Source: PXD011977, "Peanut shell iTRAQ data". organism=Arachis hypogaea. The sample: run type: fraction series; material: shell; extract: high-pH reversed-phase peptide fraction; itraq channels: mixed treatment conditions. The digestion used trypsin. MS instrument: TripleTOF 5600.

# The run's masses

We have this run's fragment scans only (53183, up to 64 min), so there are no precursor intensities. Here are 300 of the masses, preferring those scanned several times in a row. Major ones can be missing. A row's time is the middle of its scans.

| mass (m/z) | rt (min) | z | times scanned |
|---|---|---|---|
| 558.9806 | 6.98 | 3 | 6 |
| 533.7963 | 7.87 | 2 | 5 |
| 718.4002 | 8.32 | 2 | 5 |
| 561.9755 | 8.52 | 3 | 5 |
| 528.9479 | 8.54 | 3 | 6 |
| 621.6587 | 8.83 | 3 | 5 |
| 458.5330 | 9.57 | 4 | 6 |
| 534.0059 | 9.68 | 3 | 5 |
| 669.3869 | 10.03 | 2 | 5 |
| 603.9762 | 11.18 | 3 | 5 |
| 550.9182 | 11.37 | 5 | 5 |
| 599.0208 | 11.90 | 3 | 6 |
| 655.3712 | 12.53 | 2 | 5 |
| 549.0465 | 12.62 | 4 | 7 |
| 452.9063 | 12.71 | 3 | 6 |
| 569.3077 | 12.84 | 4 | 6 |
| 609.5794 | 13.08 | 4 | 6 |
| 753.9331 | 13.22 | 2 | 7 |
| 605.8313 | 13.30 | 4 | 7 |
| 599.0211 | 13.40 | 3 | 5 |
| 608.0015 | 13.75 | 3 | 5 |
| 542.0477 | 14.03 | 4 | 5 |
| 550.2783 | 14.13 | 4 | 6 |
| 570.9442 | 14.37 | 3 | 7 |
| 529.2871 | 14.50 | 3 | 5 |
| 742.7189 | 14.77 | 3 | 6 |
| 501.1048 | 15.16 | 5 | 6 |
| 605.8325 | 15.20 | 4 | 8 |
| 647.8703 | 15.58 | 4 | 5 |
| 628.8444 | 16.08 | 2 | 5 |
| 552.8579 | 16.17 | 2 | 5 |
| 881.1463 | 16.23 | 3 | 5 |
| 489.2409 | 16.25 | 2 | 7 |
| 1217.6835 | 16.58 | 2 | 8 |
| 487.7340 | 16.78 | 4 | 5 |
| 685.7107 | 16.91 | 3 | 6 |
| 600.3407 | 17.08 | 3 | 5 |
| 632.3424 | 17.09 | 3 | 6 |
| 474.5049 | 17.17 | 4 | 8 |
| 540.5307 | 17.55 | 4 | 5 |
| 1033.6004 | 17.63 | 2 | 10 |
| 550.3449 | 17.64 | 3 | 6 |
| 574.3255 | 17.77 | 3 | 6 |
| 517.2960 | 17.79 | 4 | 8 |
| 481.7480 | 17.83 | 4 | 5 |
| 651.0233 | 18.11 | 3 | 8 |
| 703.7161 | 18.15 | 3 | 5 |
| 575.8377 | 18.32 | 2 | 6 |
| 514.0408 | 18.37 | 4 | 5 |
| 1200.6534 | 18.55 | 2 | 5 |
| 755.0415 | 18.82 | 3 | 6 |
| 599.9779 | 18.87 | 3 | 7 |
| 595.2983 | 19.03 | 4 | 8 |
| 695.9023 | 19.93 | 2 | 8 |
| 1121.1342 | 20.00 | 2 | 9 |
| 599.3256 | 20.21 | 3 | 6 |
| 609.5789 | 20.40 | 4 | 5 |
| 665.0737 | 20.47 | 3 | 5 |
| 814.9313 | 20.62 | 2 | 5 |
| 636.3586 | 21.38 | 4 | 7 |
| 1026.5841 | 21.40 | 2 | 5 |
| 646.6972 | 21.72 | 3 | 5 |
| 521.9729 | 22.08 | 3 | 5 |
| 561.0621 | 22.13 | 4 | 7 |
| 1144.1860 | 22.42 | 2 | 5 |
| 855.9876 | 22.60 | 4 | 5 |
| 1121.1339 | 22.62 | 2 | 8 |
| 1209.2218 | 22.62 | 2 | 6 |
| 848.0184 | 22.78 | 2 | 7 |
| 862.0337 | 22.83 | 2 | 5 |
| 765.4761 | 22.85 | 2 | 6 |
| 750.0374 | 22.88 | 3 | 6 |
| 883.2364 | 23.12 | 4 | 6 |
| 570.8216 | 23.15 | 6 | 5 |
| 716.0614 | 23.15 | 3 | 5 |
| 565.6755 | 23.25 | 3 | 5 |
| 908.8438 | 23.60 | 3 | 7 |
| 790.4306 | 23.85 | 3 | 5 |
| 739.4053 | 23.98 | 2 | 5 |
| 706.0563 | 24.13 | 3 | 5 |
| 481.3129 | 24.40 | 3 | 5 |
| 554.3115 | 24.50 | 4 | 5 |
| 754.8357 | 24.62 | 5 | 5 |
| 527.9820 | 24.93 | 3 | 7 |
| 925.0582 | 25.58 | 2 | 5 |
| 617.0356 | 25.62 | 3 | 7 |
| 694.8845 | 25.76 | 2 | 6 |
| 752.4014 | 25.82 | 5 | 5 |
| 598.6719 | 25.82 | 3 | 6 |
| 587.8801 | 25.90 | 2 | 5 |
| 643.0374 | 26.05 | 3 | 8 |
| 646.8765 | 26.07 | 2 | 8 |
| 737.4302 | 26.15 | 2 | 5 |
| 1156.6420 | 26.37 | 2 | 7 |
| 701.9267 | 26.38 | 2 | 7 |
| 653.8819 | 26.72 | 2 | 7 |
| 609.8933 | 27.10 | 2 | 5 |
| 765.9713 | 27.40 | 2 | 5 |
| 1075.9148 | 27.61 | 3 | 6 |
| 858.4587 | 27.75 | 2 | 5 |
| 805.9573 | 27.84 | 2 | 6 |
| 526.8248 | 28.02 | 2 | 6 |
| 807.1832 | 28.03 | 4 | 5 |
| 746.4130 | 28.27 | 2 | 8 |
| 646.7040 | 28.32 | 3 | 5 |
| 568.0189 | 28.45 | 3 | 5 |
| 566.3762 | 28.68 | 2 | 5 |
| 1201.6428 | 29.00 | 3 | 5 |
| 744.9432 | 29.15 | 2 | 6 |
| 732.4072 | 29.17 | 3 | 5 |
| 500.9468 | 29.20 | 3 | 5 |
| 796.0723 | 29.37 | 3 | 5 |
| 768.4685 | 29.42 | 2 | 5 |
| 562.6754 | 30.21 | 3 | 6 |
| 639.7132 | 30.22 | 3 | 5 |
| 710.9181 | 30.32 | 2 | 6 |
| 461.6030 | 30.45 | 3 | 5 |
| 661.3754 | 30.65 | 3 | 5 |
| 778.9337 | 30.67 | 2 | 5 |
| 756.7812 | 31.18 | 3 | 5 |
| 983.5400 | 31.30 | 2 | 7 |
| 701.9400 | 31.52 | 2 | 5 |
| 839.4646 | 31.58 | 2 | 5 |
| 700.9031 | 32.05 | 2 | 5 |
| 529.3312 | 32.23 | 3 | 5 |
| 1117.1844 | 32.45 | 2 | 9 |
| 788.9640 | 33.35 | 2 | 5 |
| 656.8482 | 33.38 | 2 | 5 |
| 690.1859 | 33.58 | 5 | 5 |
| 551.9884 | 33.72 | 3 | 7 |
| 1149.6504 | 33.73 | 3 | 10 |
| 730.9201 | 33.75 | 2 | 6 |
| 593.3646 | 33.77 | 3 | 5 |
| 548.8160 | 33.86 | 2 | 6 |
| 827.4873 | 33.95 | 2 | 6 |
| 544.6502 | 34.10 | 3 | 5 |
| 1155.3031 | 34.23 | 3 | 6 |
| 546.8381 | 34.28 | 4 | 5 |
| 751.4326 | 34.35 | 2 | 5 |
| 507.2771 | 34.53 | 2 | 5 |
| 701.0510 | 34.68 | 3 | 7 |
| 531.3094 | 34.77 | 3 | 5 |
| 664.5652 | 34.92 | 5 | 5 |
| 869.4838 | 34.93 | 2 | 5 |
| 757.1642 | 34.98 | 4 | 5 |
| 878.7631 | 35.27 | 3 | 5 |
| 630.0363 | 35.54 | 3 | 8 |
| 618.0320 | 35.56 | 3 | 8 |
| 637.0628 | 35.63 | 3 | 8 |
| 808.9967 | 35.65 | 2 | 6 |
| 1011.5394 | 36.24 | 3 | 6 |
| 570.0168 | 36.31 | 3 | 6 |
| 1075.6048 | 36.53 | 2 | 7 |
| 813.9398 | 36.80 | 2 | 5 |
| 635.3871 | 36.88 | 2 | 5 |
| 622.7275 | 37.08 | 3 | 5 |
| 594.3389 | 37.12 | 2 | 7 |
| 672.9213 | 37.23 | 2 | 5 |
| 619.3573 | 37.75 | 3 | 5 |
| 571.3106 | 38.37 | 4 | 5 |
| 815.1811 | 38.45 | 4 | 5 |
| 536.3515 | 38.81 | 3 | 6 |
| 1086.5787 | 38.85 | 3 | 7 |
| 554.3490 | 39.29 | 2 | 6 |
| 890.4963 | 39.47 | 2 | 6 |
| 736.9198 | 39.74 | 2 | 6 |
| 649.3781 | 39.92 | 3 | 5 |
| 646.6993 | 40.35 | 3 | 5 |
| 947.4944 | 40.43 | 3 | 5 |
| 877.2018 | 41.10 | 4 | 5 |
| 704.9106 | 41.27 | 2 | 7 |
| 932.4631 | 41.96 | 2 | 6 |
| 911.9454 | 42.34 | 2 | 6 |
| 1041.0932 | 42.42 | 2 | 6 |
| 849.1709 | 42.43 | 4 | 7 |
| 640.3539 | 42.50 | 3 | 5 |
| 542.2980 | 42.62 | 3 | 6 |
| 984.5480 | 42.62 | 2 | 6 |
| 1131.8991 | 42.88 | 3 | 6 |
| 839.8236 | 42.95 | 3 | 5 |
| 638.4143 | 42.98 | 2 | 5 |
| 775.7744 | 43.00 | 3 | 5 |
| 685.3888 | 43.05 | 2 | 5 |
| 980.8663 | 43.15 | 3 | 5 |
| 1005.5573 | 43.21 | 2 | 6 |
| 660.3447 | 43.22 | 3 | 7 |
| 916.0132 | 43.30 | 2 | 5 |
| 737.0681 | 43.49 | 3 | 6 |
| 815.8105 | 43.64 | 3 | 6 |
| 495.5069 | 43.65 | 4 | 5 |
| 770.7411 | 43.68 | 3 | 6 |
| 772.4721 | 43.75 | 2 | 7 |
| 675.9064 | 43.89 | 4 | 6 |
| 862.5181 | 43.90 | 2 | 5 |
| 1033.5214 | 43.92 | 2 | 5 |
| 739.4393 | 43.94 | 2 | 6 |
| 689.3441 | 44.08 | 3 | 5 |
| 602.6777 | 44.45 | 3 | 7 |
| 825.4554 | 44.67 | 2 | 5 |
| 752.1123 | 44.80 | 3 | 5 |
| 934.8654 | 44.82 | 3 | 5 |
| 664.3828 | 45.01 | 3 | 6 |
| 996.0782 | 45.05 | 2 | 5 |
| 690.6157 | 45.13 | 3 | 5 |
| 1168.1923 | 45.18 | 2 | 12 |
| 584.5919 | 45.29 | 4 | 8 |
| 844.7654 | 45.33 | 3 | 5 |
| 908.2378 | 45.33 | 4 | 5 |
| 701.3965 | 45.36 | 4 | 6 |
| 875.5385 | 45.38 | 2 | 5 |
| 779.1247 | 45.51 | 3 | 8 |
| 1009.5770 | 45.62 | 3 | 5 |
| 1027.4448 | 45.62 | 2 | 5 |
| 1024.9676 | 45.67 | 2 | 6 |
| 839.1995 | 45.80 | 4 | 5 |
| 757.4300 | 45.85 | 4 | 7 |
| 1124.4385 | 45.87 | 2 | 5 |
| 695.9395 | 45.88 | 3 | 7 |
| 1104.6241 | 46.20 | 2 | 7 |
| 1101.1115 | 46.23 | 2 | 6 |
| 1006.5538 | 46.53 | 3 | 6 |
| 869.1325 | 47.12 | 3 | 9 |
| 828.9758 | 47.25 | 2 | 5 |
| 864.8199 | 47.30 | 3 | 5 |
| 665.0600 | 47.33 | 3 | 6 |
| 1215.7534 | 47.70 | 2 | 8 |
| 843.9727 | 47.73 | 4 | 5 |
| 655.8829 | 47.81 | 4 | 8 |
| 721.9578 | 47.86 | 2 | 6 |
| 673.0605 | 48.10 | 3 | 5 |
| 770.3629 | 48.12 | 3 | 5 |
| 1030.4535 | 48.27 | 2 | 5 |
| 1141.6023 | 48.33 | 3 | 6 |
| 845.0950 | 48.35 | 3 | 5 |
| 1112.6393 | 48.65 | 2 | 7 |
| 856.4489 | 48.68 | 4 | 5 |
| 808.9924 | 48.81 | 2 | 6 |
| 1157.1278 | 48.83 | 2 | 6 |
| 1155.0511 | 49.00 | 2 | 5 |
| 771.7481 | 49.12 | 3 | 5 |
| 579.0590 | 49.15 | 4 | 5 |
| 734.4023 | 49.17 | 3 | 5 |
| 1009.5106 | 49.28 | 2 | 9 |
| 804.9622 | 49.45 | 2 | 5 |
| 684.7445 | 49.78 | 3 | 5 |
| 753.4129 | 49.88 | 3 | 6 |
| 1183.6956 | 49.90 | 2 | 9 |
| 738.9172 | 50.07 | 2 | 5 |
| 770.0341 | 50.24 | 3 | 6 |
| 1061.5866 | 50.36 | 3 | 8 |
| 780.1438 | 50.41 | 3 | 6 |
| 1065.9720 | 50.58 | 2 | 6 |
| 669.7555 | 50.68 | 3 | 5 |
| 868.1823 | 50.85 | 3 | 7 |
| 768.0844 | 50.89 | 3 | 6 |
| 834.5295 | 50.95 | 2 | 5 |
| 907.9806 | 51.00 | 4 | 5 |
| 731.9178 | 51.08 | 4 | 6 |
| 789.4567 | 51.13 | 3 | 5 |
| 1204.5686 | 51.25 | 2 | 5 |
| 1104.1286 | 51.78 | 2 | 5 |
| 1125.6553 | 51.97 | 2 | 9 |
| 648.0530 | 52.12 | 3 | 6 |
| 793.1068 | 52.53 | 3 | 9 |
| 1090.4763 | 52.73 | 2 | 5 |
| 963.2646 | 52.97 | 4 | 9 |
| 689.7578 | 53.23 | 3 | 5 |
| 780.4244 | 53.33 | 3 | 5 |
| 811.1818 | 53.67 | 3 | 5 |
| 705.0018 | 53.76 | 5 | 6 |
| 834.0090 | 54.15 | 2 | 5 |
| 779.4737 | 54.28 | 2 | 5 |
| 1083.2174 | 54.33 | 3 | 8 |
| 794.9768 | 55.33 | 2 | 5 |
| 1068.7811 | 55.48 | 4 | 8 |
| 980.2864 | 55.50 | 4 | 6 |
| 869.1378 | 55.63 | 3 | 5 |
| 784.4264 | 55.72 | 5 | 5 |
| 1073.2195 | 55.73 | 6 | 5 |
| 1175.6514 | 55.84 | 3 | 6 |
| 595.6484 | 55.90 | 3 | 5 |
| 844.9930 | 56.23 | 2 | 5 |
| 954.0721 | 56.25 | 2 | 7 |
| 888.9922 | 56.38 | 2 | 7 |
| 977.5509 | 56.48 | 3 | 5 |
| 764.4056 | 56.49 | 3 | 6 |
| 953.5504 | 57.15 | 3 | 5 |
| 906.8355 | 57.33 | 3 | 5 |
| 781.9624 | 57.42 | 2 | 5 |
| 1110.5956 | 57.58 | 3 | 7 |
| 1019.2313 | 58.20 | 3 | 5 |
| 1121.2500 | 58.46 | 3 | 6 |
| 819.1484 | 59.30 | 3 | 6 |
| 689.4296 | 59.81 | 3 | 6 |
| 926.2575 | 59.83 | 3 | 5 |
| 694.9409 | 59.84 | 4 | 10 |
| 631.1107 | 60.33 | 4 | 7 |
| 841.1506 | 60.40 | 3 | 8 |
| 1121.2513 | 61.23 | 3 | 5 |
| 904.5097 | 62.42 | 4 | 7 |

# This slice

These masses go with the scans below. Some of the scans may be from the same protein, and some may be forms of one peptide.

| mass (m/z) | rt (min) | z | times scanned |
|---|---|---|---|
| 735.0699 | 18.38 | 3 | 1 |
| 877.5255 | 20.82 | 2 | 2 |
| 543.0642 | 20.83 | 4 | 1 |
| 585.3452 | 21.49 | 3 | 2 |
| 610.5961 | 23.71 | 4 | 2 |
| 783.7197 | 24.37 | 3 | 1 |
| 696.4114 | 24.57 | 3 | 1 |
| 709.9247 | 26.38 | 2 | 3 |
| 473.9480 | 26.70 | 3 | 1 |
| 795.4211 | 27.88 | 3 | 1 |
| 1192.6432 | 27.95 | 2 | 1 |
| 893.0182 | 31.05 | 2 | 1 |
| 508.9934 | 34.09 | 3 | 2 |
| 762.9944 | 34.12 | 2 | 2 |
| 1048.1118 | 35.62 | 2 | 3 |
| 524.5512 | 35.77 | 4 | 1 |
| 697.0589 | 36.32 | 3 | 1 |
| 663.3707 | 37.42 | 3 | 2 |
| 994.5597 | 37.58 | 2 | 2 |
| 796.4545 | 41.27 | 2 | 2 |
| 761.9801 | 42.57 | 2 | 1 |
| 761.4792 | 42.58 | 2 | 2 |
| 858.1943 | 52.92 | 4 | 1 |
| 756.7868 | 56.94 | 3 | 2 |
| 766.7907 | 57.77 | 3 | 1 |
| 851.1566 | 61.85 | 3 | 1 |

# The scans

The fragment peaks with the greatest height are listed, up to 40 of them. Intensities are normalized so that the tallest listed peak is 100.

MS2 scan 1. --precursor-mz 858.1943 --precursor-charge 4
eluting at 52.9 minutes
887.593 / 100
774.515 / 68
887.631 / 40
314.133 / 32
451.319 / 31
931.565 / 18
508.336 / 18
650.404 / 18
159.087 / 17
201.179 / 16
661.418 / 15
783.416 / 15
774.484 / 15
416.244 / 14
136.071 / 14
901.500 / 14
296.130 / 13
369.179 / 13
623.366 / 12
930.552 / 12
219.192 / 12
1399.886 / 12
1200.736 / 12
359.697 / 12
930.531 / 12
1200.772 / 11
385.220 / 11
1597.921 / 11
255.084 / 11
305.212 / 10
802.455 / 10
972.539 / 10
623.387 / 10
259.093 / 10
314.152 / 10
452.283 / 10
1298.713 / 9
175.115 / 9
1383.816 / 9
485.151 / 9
Assignment: [iTRAQ8plex]-FHELVPVDGLWIDMNEVSNFC[Carbamidomethyl]N[Deamidated]GK[iTRAQ8plex]
Chance of being right: 85%
Other candidates: none
Peak annotations: tag ion (305.212) | b3++ (359.697) | b4++ (416.244) | y1 (451.319) | b1 (452.283) | y2 (508.336) | y3 (623.366) | b5 (930.531) | b9 (1298.713)

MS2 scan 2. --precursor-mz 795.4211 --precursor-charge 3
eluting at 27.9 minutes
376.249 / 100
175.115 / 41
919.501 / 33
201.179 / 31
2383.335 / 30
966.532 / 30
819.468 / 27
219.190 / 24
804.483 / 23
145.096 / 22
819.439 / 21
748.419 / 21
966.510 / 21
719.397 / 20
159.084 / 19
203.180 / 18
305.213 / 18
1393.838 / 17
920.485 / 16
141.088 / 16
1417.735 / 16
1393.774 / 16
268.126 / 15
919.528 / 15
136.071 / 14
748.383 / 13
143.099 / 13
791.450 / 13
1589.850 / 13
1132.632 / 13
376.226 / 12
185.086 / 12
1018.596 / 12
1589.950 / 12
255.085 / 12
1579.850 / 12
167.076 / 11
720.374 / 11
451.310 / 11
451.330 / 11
Assignment: [iTRAQ8plex]-APSMGAFPSTNVTVGTSLADR selected as M+1
Chance of being right: 75%
Other candidates: none
Peak annotations: tag ion (305.213) | b1 (376.249) | b5 (748.383) | b6 (819.439) | y9 (919.501) | b7 (966.510) | y14 (1417.735)

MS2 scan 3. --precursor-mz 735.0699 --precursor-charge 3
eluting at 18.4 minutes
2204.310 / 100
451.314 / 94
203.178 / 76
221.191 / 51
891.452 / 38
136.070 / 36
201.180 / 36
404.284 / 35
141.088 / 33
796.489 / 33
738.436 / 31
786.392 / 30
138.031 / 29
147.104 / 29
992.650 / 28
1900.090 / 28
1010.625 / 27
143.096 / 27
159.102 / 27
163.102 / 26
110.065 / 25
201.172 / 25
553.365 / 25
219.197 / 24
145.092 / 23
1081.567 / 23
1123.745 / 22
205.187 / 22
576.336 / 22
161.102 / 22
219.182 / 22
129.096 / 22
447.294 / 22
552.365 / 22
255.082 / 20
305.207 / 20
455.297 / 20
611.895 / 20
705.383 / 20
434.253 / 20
Assignment: [iTRAQ8plex]-EAAEEGLISSSQM[Oxidation]VK[iTRAQ8plex]
Chance of being right: 90%
Other candidates: none
Peak annotations: b1 (434.253) | y1 (451.314) | b3 (576.336) | b4 (705.383) | b6 (891.452)

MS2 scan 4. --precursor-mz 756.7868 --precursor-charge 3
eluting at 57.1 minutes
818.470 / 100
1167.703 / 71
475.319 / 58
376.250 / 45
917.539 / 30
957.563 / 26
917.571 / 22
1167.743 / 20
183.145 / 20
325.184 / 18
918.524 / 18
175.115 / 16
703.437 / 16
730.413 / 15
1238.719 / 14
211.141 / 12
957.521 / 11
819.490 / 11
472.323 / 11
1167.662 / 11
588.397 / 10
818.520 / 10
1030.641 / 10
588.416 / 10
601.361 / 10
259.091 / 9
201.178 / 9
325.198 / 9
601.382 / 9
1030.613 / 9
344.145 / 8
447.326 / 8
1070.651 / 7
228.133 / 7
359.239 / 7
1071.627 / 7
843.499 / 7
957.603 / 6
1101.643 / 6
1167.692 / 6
Assignment: [iTRAQ8plex]-AVIDDVLAPLNLEEIAIR
Chance of being right: 99%
Other candidates: none
Peak annotations: int LN (228.133) | int EE (259.091) | int IDD (344.145) | y3 (359.239) | b1 (376.250) | a2 (447.326) | y4 (472.323) | b2 (475.319) | b3 (588.397) | y5 (601.361) | b4 (703.437) | y6 (730.413) | b5 (818.470) | y7 (843.499) | b6 (917.539) | y8 (957.521) | b7 (1030.613) | b8 (1101.643) | y10 (1167.662) | y11 (1238.719)

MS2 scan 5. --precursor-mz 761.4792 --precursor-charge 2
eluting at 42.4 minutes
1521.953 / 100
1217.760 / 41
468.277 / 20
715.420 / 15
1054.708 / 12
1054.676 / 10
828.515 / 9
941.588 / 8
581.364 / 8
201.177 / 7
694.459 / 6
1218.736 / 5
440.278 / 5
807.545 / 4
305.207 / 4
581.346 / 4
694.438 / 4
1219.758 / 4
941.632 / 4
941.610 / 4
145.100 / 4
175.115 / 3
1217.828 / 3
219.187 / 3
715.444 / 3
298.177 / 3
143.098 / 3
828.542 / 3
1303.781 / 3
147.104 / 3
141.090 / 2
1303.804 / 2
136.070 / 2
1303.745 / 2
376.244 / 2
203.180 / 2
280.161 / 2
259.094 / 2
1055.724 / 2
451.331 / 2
Assignment: [iTRAQ8plex]-YLILPSLVSGR
Chance of being right: 90%
Other candidates: none
Peak annotations: int LPS (298.177) | a1 (440.278) | b1 (468.277) | b2 (581.364) | b3 (694.438) | y7 (715.420) | b4 (807.545) | y8 (828.515) | y9 (941.588) | y10 (1054.676) | parent (1521.953)

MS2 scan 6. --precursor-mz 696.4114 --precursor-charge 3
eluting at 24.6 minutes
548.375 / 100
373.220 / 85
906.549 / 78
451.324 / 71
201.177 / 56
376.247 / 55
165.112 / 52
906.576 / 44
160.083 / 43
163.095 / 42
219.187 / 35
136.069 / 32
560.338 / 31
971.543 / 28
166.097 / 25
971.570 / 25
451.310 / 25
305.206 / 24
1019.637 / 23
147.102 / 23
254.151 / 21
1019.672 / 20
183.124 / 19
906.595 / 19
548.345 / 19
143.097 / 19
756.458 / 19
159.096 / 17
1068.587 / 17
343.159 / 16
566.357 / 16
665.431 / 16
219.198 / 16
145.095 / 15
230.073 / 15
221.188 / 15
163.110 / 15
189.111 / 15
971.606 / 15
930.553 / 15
Assignment: [iTRAQ8plex]-APSPVTNPLMGAVPK[iTRAQ8plex]
Chance of being right: 99%
Other candidates: none
Peak annotations: b1 (376.247) | y1 (451.324) | y2 (548.375) | b3 (560.338) | b5 (756.458) | y6 (906.549) | b7 (971.543) | y7 (1019.637) | b8 (1068.587)

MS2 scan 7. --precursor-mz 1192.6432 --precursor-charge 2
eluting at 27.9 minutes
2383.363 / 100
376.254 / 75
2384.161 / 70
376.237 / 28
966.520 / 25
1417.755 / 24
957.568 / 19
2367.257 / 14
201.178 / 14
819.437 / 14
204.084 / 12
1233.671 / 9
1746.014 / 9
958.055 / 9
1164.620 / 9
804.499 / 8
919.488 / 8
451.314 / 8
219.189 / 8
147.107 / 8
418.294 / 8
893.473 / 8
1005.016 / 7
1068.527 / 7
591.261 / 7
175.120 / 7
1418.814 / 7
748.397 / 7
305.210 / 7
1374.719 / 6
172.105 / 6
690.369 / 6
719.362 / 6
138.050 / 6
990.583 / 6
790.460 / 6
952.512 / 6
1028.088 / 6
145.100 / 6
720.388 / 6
Assignment: [iTRAQ8plex]-APSMGAFPSTNVTVGTSLADR selected as M+1
Chance of being right: 90%
Other candidates: none
Peak annotations: y1 (175.120) | b1 (376.254) | int PSMGAF (591.261) | y7 (719.362) | b5 (748.397) | b6 (819.437) | y9 (919.488) | b7 (966.520) | y12 (1233.671) | y14 (1417.755)

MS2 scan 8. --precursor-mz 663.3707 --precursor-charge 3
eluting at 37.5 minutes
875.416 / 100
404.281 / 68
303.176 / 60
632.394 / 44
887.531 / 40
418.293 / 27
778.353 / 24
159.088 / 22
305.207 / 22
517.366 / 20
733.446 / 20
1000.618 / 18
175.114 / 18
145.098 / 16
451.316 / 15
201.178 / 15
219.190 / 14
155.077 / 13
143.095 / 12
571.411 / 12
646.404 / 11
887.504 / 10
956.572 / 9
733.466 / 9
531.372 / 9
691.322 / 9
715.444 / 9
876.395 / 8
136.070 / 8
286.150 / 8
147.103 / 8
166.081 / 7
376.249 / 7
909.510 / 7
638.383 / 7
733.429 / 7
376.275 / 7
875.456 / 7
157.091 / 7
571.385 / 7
Assignment: [iTRAQ8plex]-VIDTPGLLPSWSDQR
Chance of being right: 99%
Other candidates: none
Peak annotations: y2-NH3 (286.150) | y2 (303.176) | b1 (404.281) | b2 (517.366) | b3 (632.394) | y5 (691.322) | b4 (733.446) | y6 (778.353) | y7 (875.416) | b6 (887.504) | b7 (1000.618)

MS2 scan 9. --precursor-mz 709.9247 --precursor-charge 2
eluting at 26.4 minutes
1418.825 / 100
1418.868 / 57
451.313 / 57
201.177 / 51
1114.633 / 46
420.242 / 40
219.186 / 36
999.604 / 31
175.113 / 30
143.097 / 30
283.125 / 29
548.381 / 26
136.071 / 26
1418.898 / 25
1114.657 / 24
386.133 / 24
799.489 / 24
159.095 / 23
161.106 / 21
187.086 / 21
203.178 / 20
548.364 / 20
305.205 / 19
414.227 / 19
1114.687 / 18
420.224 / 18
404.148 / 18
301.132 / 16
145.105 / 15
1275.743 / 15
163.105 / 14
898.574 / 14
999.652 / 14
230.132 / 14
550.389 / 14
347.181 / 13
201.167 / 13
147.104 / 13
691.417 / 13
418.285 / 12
Assignment: [iTRAQ8plex]-DTVAAVAQALR
Chance of being right: 60%
Other candidates: none
Peak annotations: b1 (420.242) | y8 (799.489) | y10 (999.604) | parent (1418.825)

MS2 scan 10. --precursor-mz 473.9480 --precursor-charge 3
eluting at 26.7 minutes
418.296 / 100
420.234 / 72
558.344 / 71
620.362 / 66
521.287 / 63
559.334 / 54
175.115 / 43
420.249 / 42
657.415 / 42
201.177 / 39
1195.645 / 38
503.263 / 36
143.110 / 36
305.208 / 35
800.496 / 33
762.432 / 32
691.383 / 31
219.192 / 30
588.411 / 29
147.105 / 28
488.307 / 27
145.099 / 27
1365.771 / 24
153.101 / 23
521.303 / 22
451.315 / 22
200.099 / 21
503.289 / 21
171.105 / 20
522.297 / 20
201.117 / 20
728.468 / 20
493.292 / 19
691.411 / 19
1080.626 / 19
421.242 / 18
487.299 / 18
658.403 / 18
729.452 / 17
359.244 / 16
Assignment: [iTRAQ8plex]-DTVAAVAQALR selected as M+1
Chance of being right: 90%
Other candidates: none
Peak annotations: y3 (359.244) | b1 (420.234) | y4 (487.299) | a2 (493.292) | b2 (521.287) | y5 (558.344) | b3 (620.362) | y6 (657.415) | b4 (691.383) | b5 (762.432)

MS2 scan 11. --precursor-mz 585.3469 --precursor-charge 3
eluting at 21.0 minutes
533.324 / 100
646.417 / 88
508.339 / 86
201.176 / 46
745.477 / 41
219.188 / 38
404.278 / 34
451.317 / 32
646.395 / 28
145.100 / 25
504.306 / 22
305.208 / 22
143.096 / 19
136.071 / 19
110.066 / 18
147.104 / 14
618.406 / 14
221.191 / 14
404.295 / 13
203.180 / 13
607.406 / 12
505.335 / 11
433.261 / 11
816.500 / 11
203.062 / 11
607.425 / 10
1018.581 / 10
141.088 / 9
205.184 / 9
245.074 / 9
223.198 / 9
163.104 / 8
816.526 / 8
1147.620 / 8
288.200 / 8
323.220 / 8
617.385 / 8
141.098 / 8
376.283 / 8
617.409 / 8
Assignment: [iTRAQ8plex]-VELVASDEVGK[iTRAQ8plex]
Chance of being right: 99%
Other candidates: none
Peak annotations: a1 (376.283) | b1 (404.278) | y1 (451.317) | a2 (505.335) | y2 (508.339) | b2 (533.324) | y3 (607.406) | a3 (618.406) | b3 (646.417) | b4 (745.477) | b5 (816.526) | b7 (1018.581) | b8 (1147.620)

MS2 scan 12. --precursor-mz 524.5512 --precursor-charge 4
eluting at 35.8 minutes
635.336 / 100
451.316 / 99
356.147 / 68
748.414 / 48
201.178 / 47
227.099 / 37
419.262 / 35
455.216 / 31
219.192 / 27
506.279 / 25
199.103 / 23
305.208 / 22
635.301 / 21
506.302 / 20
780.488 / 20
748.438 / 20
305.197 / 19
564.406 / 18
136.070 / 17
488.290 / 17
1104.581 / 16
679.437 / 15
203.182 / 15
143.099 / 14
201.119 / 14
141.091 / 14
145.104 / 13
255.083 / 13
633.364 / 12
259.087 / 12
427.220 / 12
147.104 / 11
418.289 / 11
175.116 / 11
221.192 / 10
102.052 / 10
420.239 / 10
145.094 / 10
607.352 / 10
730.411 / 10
Assignment: [iTRAQ8plex]-NSELPEEVITDLK[iTRAQ8plex]
Chance of being right: 99%
Other candidates: none
Peak annotations: int PEE (356.147) | b1 (419.262) | int SELP (427.220) | y1 (451.316) | int PEEV (455.216) | b2-H2O (488.290) | b2 (506.279) | y2 (564.406) | a3 (607.352) | b3 (635.336) | y3 (679.437) | b4-H2O (730.411) | b4 (748.414) | y4 (780.488)

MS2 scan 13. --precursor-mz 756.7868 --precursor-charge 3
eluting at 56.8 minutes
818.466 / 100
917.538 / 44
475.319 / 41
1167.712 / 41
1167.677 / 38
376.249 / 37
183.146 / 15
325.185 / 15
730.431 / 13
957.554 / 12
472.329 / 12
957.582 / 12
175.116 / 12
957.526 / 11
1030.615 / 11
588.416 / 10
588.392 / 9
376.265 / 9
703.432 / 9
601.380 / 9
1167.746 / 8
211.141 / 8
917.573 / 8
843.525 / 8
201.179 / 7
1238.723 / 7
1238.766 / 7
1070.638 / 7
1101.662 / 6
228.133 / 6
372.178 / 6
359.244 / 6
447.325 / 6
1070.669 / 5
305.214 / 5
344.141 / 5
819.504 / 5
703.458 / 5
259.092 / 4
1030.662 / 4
Same precursor as scan 4 and at about the same time. The peaks in common include that scan's b6, b7, b8, y3, y4, y8, y10 and y11.
Assignment: [iTRAQ8plex]-AVIDDVLAPLNLEEIAIR
Chance of being right: 99%
Other candidates: none
Peak annotations: y1 (175.116) | int EE (259.092) | tag ion (305.214) | y3 (359.244) | int LEE (372.178) | b1 (376.249) | a2 (447.325) | y4 (472.329) | b2 (475.319) | b3 (588.392) | y5 (601.380) | b4 (703.432) | b5 (818.466) | b6 (917.538) | y8 (957.526) | b7 (1030.615) | y9 (1070.638) | b8 (1101.662) | y10 (1167.677) | y11 (1238.723)

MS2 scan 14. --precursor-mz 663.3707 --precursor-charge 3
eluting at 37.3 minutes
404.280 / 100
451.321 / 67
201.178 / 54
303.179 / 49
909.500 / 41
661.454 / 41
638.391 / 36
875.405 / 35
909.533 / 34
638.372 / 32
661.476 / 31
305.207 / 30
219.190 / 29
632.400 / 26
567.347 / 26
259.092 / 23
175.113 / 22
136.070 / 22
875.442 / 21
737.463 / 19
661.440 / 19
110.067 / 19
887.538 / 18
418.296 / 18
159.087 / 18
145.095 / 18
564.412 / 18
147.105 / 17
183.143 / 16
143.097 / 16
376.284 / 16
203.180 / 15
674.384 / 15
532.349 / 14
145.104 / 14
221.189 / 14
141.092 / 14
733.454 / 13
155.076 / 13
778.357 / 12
Same precursor as scan 8 and at about the same time. Shared peaks include scan 8's b1, b3, b4, y2, y6 and y7.
Assignment: [iTRAQ8plex]-VIDTPGLLPSWSDQR
Chance of being right: 90%
Other candidates: none
Peak annotations: y2 (303.179) | a1 (376.284) | b1 (404.280) | b3 (632.400) | b4 (733.454) | y6 (778.357) | y7 (875.405) | b6 (887.538)

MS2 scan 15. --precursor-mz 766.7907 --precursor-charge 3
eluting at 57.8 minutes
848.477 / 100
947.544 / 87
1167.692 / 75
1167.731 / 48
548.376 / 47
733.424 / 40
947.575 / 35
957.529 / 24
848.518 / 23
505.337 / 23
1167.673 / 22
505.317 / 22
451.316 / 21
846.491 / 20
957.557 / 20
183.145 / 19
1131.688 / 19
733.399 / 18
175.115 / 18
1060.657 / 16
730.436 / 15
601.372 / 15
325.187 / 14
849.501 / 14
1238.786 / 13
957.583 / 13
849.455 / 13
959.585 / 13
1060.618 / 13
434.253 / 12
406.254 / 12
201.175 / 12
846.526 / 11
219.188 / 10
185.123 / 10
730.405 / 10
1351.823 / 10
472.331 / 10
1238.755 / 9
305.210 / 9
Assignment: [iTRAQ8plex]-TVIDDVLAPLNLEEIAIR
Chance of being right: 99%
Other candidates: none
Peak annotations: int PLN (325.187) | b1 (406.254) | y4 (472.331) | b2 (505.337) | y5 (601.372) | y6 (730.405) | b5 (848.477) | b6 (947.544) | y8 (957.529) | b7 (1060.618) | y10 (1167.673)

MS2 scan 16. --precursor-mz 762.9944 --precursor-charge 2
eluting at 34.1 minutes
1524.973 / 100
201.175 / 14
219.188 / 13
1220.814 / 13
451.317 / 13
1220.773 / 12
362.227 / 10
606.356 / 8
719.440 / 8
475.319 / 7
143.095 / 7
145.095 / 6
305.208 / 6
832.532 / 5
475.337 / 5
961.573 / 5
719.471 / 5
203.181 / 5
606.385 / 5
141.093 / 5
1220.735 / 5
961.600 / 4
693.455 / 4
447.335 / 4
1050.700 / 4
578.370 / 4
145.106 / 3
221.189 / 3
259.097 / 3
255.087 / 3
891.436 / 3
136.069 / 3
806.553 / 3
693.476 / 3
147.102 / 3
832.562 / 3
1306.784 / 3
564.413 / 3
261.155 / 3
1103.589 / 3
Assignment: [iTRAQ8plex]-GIMLIELK[iTRAQ8plex]
Chance of being right: 99%
Other candidates: none
Peak annotations: b1 (362.227) | y1 (451.317) | b2 (475.319) | y2 (564.413) | a3 (578.370) | b3 (606.356) | y3 (693.455) | b4 (719.440) | b5 (832.532) | b6 (961.573) | parent (1524.973)

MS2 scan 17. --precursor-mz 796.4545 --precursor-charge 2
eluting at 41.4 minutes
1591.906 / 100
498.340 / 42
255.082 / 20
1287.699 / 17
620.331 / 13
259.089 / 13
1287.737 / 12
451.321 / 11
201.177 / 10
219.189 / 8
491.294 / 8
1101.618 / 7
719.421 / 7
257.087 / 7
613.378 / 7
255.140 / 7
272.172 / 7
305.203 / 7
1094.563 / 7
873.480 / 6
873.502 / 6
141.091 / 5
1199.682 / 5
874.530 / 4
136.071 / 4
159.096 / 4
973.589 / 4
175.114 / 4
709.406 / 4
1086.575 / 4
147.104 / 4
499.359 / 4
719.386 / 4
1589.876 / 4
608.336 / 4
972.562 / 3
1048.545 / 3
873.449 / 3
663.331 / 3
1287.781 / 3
Assignment: [iTRAQ8plex]-WEVPYDLLPR
Chance of being right: 99%
Other candidates: none
Peak annotations: y2 (272.172) | b1 (491.294) | y4 (498.340) | y5 (613.378) | b2 (620.331) | y7 (873.480) | y8 (972.562) | b6 (1094.563)

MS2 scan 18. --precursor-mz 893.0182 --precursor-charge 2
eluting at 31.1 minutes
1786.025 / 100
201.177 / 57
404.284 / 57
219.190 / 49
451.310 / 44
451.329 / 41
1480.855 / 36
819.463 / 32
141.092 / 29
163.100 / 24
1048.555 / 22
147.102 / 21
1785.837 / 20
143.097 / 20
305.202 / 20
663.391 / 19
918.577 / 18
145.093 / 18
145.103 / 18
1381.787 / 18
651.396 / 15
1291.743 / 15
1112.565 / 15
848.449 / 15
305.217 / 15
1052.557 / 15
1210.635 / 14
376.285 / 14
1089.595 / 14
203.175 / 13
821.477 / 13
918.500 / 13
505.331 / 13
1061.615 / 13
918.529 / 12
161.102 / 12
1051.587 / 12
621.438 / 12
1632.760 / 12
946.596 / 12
Assignment: [iTRAQ8plex]-VTASWSDLGLK[iTRAQ8plex]
Chance of being right: 90%
Other candidates: none
Peak annotations: tag ion (305.217) | a1 (376.285) | b1 (404.284) | y1 (451.310) | b2 (505.331) | b4 (663.391) | b6-H2O (918.500) | y10 (1381.787)

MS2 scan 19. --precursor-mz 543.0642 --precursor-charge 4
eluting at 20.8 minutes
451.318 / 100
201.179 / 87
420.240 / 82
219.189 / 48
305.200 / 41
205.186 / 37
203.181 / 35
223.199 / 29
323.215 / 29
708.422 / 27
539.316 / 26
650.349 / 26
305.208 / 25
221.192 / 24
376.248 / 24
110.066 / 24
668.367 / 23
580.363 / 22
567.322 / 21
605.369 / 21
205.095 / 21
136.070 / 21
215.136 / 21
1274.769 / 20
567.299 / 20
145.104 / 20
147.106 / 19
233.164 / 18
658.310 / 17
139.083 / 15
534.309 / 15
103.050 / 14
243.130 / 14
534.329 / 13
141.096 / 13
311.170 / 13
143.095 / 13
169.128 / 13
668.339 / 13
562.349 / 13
Assignment: [iTRAQ8plex]-DFTLNPVNYPRPK[iTRAQ8plex]
Chance of being right: 90%
Other candidates: none
Peak annotations: int NPV (311.170) | b1 (420.240) | y1 (451.318) | a2 (539.316) | b2 (567.299) | b3-H2O (650.349) | b3 (668.367) | y8 (1274.769)

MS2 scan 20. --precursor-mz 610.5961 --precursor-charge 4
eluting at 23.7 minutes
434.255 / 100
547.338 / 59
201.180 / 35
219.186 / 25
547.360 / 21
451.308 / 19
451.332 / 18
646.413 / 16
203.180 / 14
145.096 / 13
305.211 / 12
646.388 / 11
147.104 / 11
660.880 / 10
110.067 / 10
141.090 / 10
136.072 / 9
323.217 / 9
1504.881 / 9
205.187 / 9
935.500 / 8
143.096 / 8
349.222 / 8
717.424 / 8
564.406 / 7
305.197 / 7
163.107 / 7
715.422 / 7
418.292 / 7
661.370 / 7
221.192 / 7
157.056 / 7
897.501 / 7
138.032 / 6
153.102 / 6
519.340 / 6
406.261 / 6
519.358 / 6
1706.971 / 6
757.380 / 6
Assignment: [iTRAQ8plex]-ELVSSDALENEREVLK[iTRAQ8plex]
Chance of being right: 90%
Other candidates: none
Peak annotations: a1 (406.261) | b1 (434.255) | a2 (519.340) | b2 (547.338) | y2 (564.406) | b3 (646.413) | y8++ (660.880) | b4-H2O (715.422) | y9++ (717.424) | y13++ (897.501) | b6 (935.500) | y10 (1504.881)

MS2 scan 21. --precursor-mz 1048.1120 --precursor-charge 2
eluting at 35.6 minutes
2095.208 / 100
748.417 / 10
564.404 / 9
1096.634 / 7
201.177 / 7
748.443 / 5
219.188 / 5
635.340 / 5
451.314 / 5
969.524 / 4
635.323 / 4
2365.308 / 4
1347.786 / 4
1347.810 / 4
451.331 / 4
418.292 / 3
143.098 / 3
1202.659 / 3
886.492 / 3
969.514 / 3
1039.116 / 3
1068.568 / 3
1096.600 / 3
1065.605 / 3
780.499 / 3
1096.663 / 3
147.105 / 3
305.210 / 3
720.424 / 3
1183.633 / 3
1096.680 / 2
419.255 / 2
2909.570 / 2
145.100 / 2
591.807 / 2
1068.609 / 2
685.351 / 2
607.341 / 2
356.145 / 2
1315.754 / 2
Same neutral mass as scan 12, at another charge and at about the same time. Recurring here: scan 12's b1, b3, b4, y1 and y2.
Assignment: [iTRAQ8plex]-NSELPEEVITDLK[iTRAQ8plex]
Chance of being right: 90%
Other candidates: none
Peak annotations: b1 (419.255) | y1 (451.314) | y2 (564.404) | a3 (607.341) | b3 (635.323) | a4 (720.424) | b4 (748.417) | y9 (1347.786)

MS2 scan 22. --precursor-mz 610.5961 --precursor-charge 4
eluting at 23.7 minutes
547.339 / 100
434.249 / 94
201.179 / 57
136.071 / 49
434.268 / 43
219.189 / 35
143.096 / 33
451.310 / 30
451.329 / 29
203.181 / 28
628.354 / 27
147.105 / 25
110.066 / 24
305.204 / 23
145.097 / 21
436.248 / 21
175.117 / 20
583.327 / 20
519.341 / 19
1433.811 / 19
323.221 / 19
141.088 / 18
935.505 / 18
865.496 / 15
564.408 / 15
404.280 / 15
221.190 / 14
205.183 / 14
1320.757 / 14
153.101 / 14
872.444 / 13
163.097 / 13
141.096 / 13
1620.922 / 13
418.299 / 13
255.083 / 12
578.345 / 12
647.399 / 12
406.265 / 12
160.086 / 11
Same precursor as scan 20 and at about the same time. Recurring here: that scan's b1, b2, b6 and y2.
Assignment: [iTRAQ8plex]-ELVSSDALENEREVLK[iTRAQ8plex]
Chance of being right: 90%
Other candidates: none
Peak annotations: a1 (406.265) | b1 (434.249) | y1 (451.310) | a2 (519.341) | b2 (547.339) | y2 (564.408) | b6 (935.505) | y8 (1320.757) | y9 (1433.811)

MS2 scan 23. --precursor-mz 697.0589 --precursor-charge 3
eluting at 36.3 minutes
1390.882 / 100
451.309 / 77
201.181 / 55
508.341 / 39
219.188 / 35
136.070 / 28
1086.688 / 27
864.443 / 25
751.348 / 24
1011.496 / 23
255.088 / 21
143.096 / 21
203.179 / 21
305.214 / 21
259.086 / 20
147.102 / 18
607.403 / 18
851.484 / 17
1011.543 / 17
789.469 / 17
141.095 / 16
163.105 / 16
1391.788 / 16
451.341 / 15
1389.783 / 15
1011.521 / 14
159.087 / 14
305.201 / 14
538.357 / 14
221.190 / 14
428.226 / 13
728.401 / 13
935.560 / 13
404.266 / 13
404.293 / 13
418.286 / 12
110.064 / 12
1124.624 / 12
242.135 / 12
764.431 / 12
Assignment: [iTRAQ8plex]-EDSDLFIIDEVGK[iTRAQ8plex] selected as M+1
Chance of being right: 85%
Other candidates: none
Peak annotations: tag ion (305.214) | y2 (508.341) | y3 (607.403) | b4 (751.348) | y5 (851.484) | b6 (1011.496)

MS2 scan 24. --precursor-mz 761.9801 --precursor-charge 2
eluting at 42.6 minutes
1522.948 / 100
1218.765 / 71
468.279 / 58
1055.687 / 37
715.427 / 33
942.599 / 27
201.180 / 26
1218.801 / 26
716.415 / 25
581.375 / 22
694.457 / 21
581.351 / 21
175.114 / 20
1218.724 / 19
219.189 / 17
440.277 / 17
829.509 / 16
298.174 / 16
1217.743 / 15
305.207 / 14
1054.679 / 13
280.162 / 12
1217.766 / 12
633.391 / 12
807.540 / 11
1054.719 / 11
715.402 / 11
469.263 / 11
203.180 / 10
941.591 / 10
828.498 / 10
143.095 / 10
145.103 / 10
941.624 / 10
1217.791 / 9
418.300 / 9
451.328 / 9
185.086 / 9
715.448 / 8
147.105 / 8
Assignment: [iTRAQ8plex]-YLILPSLVSGR selected as M+1
Chance of being right: 70%
Other candidates: none
Peak annotations: a1 (440.277) | b1 (468.279) | b2 (581.351) | b3 (694.457) | y7 (715.402) | b4 (807.540) | y8 (828.498) | y8 isotope (829.509) | y9 (941.591) | y9 isotope (942.599) | y10 (1054.679) | y10 isotope (1055.687)

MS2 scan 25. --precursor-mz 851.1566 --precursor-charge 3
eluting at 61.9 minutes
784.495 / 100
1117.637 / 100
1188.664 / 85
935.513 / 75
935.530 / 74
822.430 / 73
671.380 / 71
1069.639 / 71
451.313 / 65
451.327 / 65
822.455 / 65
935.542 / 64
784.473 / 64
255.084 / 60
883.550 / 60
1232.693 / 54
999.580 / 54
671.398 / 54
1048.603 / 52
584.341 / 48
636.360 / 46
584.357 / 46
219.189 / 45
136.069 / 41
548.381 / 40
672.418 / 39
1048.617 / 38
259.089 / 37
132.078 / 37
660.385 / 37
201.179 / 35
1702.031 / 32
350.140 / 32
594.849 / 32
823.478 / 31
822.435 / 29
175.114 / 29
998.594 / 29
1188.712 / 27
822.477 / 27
Assignment: [iTRAQ8plex]-EMASVLLSALYADVISPAQIR
Chance of being right: 90%
Other candidates: none
Peak annotations: y5 (584.357) | y6 (671.380) | y7 (784.473) | b5 (822.435) | y8 (883.550) | b6 (935.513) | b7 (1048.603) | b8-H2O (1117.637) | b9-H2O (1188.664)

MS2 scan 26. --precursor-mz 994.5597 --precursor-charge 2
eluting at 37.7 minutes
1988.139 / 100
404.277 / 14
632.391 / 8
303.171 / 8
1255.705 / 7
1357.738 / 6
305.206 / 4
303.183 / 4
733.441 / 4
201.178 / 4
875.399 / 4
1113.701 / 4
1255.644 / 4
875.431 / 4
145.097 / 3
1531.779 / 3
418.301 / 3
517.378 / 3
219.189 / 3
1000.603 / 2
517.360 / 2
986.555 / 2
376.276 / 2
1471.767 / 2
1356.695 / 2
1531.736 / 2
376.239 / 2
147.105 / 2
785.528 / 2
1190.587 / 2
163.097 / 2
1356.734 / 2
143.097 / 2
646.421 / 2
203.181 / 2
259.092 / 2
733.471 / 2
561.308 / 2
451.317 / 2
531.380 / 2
Same neutral mass as scan 8, at another charge and at about the same time. Shared peaks include that scan's b1, b2, b3, b4, b7, y2 and y7.
Assignment: [iTRAQ8plex]-VIDTPGLLPSWSDQR
Chance of being right: 99%
Other candidates: none
Peak annotations: y2 (303.183) | b1 (404.277) | b2 (517.360) | b3 (632.391) | b4 (733.441) | y7 (875.399) | b7 (1000.603) | b8 (1113.701) | y11 (1255.644) | y12 (1356.695)

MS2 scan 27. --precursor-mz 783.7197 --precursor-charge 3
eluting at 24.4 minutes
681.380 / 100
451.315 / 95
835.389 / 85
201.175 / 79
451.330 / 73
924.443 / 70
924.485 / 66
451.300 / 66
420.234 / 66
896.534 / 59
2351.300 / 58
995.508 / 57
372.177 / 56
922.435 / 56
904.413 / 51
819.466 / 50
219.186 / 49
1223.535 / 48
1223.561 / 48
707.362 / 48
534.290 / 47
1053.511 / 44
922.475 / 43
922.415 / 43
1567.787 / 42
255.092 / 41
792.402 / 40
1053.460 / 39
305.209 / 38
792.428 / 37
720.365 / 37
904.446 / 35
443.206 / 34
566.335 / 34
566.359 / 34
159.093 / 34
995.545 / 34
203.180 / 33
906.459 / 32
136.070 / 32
Assignment: [iTRAQ8plex]-DNWDSMTSLADQN[Deamidated]DK[iTRAQ8plex]
Chance of being right: 98%
Other candidates: none
Peak annotations: imm(W) (159.093) | b1 (420.234) | y1 (451.315) | b2 (534.290) | y2 (566.335) | y3 (681.380) | b3 (720.365) | y4-NH3 (792.402) | b4 (835.389) | b5-H2O (904.413) | y5-H2O (906.459) | b5 (922.415) | y5 (924.443) | y6 (995.508) | b6 (1053.460) | b8-H2O (1223.535)

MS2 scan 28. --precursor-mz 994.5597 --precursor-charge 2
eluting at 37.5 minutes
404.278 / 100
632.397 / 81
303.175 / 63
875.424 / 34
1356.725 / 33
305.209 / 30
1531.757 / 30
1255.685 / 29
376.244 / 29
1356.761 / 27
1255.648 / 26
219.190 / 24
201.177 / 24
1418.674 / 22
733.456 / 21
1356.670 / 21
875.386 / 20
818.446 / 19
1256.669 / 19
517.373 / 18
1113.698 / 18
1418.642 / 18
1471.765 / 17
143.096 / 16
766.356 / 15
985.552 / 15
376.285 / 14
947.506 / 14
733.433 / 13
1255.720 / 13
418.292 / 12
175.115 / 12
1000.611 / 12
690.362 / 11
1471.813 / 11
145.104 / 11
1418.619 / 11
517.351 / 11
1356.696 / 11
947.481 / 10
Same precursor as scan 26 and at about the same time. The peaks in common include scan 26's b3, b4, b7, b8, y2, y7, y11 and y12.
Assignment: [iTRAQ8plex]-VIDTPGLLPSWSDQR
Chance of being right: 99%
Other candidates: none
Peak annotations: y2 (303.175) | a1 (376.285) | b1 (404.278) | b2 (517.373) | b3 (632.397) | b4 (733.433) | y7 (875.386) | parent-H2O++ (985.552) | b7 (1000.611) | b8 (1113.698) | y11 (1255.648) | y12 (1356.696)

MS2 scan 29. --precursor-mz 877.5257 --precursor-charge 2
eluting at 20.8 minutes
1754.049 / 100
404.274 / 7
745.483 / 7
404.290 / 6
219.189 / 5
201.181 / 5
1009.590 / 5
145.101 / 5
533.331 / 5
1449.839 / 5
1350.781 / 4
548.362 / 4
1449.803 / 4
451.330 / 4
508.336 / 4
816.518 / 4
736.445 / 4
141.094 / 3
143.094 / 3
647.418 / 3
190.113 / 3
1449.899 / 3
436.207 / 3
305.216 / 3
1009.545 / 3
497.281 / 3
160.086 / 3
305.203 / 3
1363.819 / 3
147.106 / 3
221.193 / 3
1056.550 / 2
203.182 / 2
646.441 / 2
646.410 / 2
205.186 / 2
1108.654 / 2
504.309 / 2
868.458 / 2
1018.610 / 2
Same neutral mass as scan 11, at another charge and at about the same time. Recurring here: that scan's b1, b2, b3, b4, b5 and y2.
Assignment: [iTRAQ8plex]-VELVASDEVGK[iTRAQ8plex]
Chance of being right: 90%
Other candidates: none
Peak annotations: b1 (404.274) | y2 (508.336) | b2 (533.331) | b3 (646.410) | y4 (736.445) | b4 (745.483) | b5 (816.518) | y7 (1009.545)

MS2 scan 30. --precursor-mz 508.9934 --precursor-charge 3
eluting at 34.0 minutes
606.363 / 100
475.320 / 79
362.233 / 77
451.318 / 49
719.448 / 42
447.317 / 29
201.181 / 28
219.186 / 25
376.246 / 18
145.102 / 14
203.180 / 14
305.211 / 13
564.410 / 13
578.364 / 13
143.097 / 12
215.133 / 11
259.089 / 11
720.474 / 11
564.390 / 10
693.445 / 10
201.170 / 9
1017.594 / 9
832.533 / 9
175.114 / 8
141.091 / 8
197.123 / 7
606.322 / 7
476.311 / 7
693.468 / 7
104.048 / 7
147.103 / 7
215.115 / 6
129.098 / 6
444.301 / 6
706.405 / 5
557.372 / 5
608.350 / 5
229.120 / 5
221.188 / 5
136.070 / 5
Same neutral mass as scan 16, in a different charge state and at about the same time. Recurring here: that scan's b1, b2, b3, b4, b5, y1, y2 and y3.
Assignment: [iTRAQ8plex]-GIMLIELK[iTRAQ8plex]
Chance of being right: 99%
Other candidates: none
Peak annotations: b1 (362.233) | a2 (447.317) | y1 (451.318) | b2 (475.320) | y2 (564.410) | a3 (578.364) | b3 (606.363) | y3 (693.445) | b4 (719.448) | b5 (832.533)

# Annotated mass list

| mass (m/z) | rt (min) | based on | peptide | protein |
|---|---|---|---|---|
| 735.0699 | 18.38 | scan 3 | [iTRAQ8plex]-EAAEEGLISSSQM[Oxidation]VK[iTRAQ8plex] | MI domain-containing protein (A0A445ATC1) |
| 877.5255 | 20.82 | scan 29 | [iTRAQ8plex]-VELVASDEVGK[iTRAQ8plex] | AIG1-type G domain-containing protein (A0A445EC73) |
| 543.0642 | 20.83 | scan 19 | [iTRAQ8plex]-DFTLNPVNYPRPK[iTRAQ8plex] | alpha-D-xyloside xylohydrolase (A0A6B9VD99) |
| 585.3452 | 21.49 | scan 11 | [iTRAQ8plex]-VELVASDEVGK[iTRAQ8plex] | AIG1-type G domain-containing protein (A0A445EC73) |
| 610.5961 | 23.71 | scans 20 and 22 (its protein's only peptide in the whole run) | [iTRAQ8plex]-ELVSSDALENEREVLK[iTRAQ8plex] | EFTS (rests on one peptide) |
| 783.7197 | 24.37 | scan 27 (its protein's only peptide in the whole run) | [iTRAQ8plex]-DNWDSMTSLADQN[Deamidated]DK[iTRAQ8plex] | Alpha-galactosidase (A0A445D468) (rests on one peptide) |
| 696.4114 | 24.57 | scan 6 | [iTRAQ8plex]-APSPVTNPLMGAVPK[iTRAQ8plex] | CTLH domain-containing protein (A0A445EMG6) |
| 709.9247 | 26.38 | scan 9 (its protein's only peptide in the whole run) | [iTRAQ8plex]-DTVAAVAQALR (uncertain) | La protein (A0A444X700), if the peptide is right (rests on one peptide) |
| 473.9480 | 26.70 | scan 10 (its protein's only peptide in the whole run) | [iTRAQ8plex]-DTVAAVAQALR selected as M+1 | La protein (A0A444X700) (rests on one peptide) |
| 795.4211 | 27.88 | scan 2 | [iTRAQ8plex]-APSMGAFPSTNVTVGTSLADR selected as M+1 (uncertain) | CTLH domain-containing protein (A0A445EMG6), if the peptide is right |
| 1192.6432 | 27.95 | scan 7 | [iTRAQ8plex]-APSMGAFPSTNVTVGTSLADR selected as M+1 | CTLH domain-containing protein (A0A445EMG6) |
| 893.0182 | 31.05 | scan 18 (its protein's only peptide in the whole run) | [iTRAQ8plex]-VTASWSDLGLK[iTRAQ8plex] | Alpha-galactosidase (A0A445D468) (rests on one peptide) |
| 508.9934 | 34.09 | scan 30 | [iTRAQ8plex]-GIMLIELK[iTRAQ8plex] | a variant or close relative of CTLH domain-containing protein (A0A445EMG6) |
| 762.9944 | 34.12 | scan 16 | [iTRAQ8plex]-GIMLIELK[iTRAQ8plex] | a variant or close relative of CTLH domain-containing protein (A0A445EMG6) |
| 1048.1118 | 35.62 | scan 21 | [iTRAQ8plex]-NSELPEEVITDLK[iTRAQ8plex] | AIG1-type G domain-containing protein (A0A445EC73) |
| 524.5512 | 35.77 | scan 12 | [iTRAQ8plex]-NSELPEEVITDLK[iTRAQ8plex] | AIG1-type G domain-containing protein (A0A445EC73) |
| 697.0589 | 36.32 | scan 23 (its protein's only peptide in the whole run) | [iTRAQ8plex]-EDSDLFIIDEVGK[iTRAQ8plex] selected as M+1 | Uncharacterized protein (A0A444WV05) (rests on one peptide) |
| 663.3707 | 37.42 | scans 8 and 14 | [iTRAQ8plex]-VIDTPGLLPSWSDQR | AIG1-type G domain-containing protein (A0A445EC73) |
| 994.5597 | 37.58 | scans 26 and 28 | [iTRAQ8plex]-VIDTPGLLPSWSDQR | AIG1-type G domain-containing protein (A0A445EC73) |
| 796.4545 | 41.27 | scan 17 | [iTRAQ8plex]-WEVPYDLLPR | alpha-D-xyloside xylohydrolase (A0A6B9VD99) |
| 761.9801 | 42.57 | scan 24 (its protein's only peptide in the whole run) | [iTRAQ8plex]-YLILPSLVSGR selected as M+1 (uncertain) | Selenium-binding protein (A0A445AAR7), if the peptide is right (rests on one peptide) |
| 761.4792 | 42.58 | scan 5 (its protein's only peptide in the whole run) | [iTRAQ8plex]-YLILPSLVSGR | Selenium-binding protein (A0A445AAR7) (rests on one peptide) |
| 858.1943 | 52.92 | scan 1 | [iTRAQ8plex]-FHELVPVDGLWIDMNEVSNFC[Carbamidomethyl]N[Deamidated]GK[iTRAQ8plex] | alpha-D-xyloside xylohydrolase (A0A6B9VD99) |
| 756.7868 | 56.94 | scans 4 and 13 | [iTRAQ8plex]-AVIDDVLAPLNLEEIAIR | a variant or close relative of MI domain-containing protein (A0A445ATC1) |
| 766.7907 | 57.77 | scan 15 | [iTRAQ8plex]-TVIDDVLAPLNLEEIAIR | MI domain-containing protein (A0A445ATC1) |
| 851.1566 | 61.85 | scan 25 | [iTRAQ8plex]-EMASVLLSALYADVISPAQIR | MI domain-containing protein (A0A445ATC1) |

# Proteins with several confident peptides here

- Scans 1, 17 and 19: 3 peptides of alpha-D-xyloside xylohydrolase (DS421_19g671600, A0A6B9VD99). These scans cover residues 93-102, 357-369 and 448-471 of its 927 residues.
- Scans 3, 4, 13, 15 and 25: 4 peptides of MI domain-containing protein (Ahy_B01g054119, A0A445ATC1) or of its close relatives.
- Scans 6, 7, 16 and 30: 3 peptides of CTLH domain-containing protein (Ahy_A01g001235, A0A445EMG6) or of its close relatives. Scan 2 may belong here too.
- Scans 8, 11, 12, 14, 21, 26, 28 and 29: 3 peptides of AIG1-type G domain-containing protein (Ahy_A02g007260, A0A445EC73). These scans cover residues 78-88, 260-272 and 612-626 of its 1204 residues.
- Scans 18 and 27: 2 peptides of Alpha-galactosidase (Ahy_A05g023683, A0A445D468). These scans cover residues 277-291 and 379-389 of its 429 residues.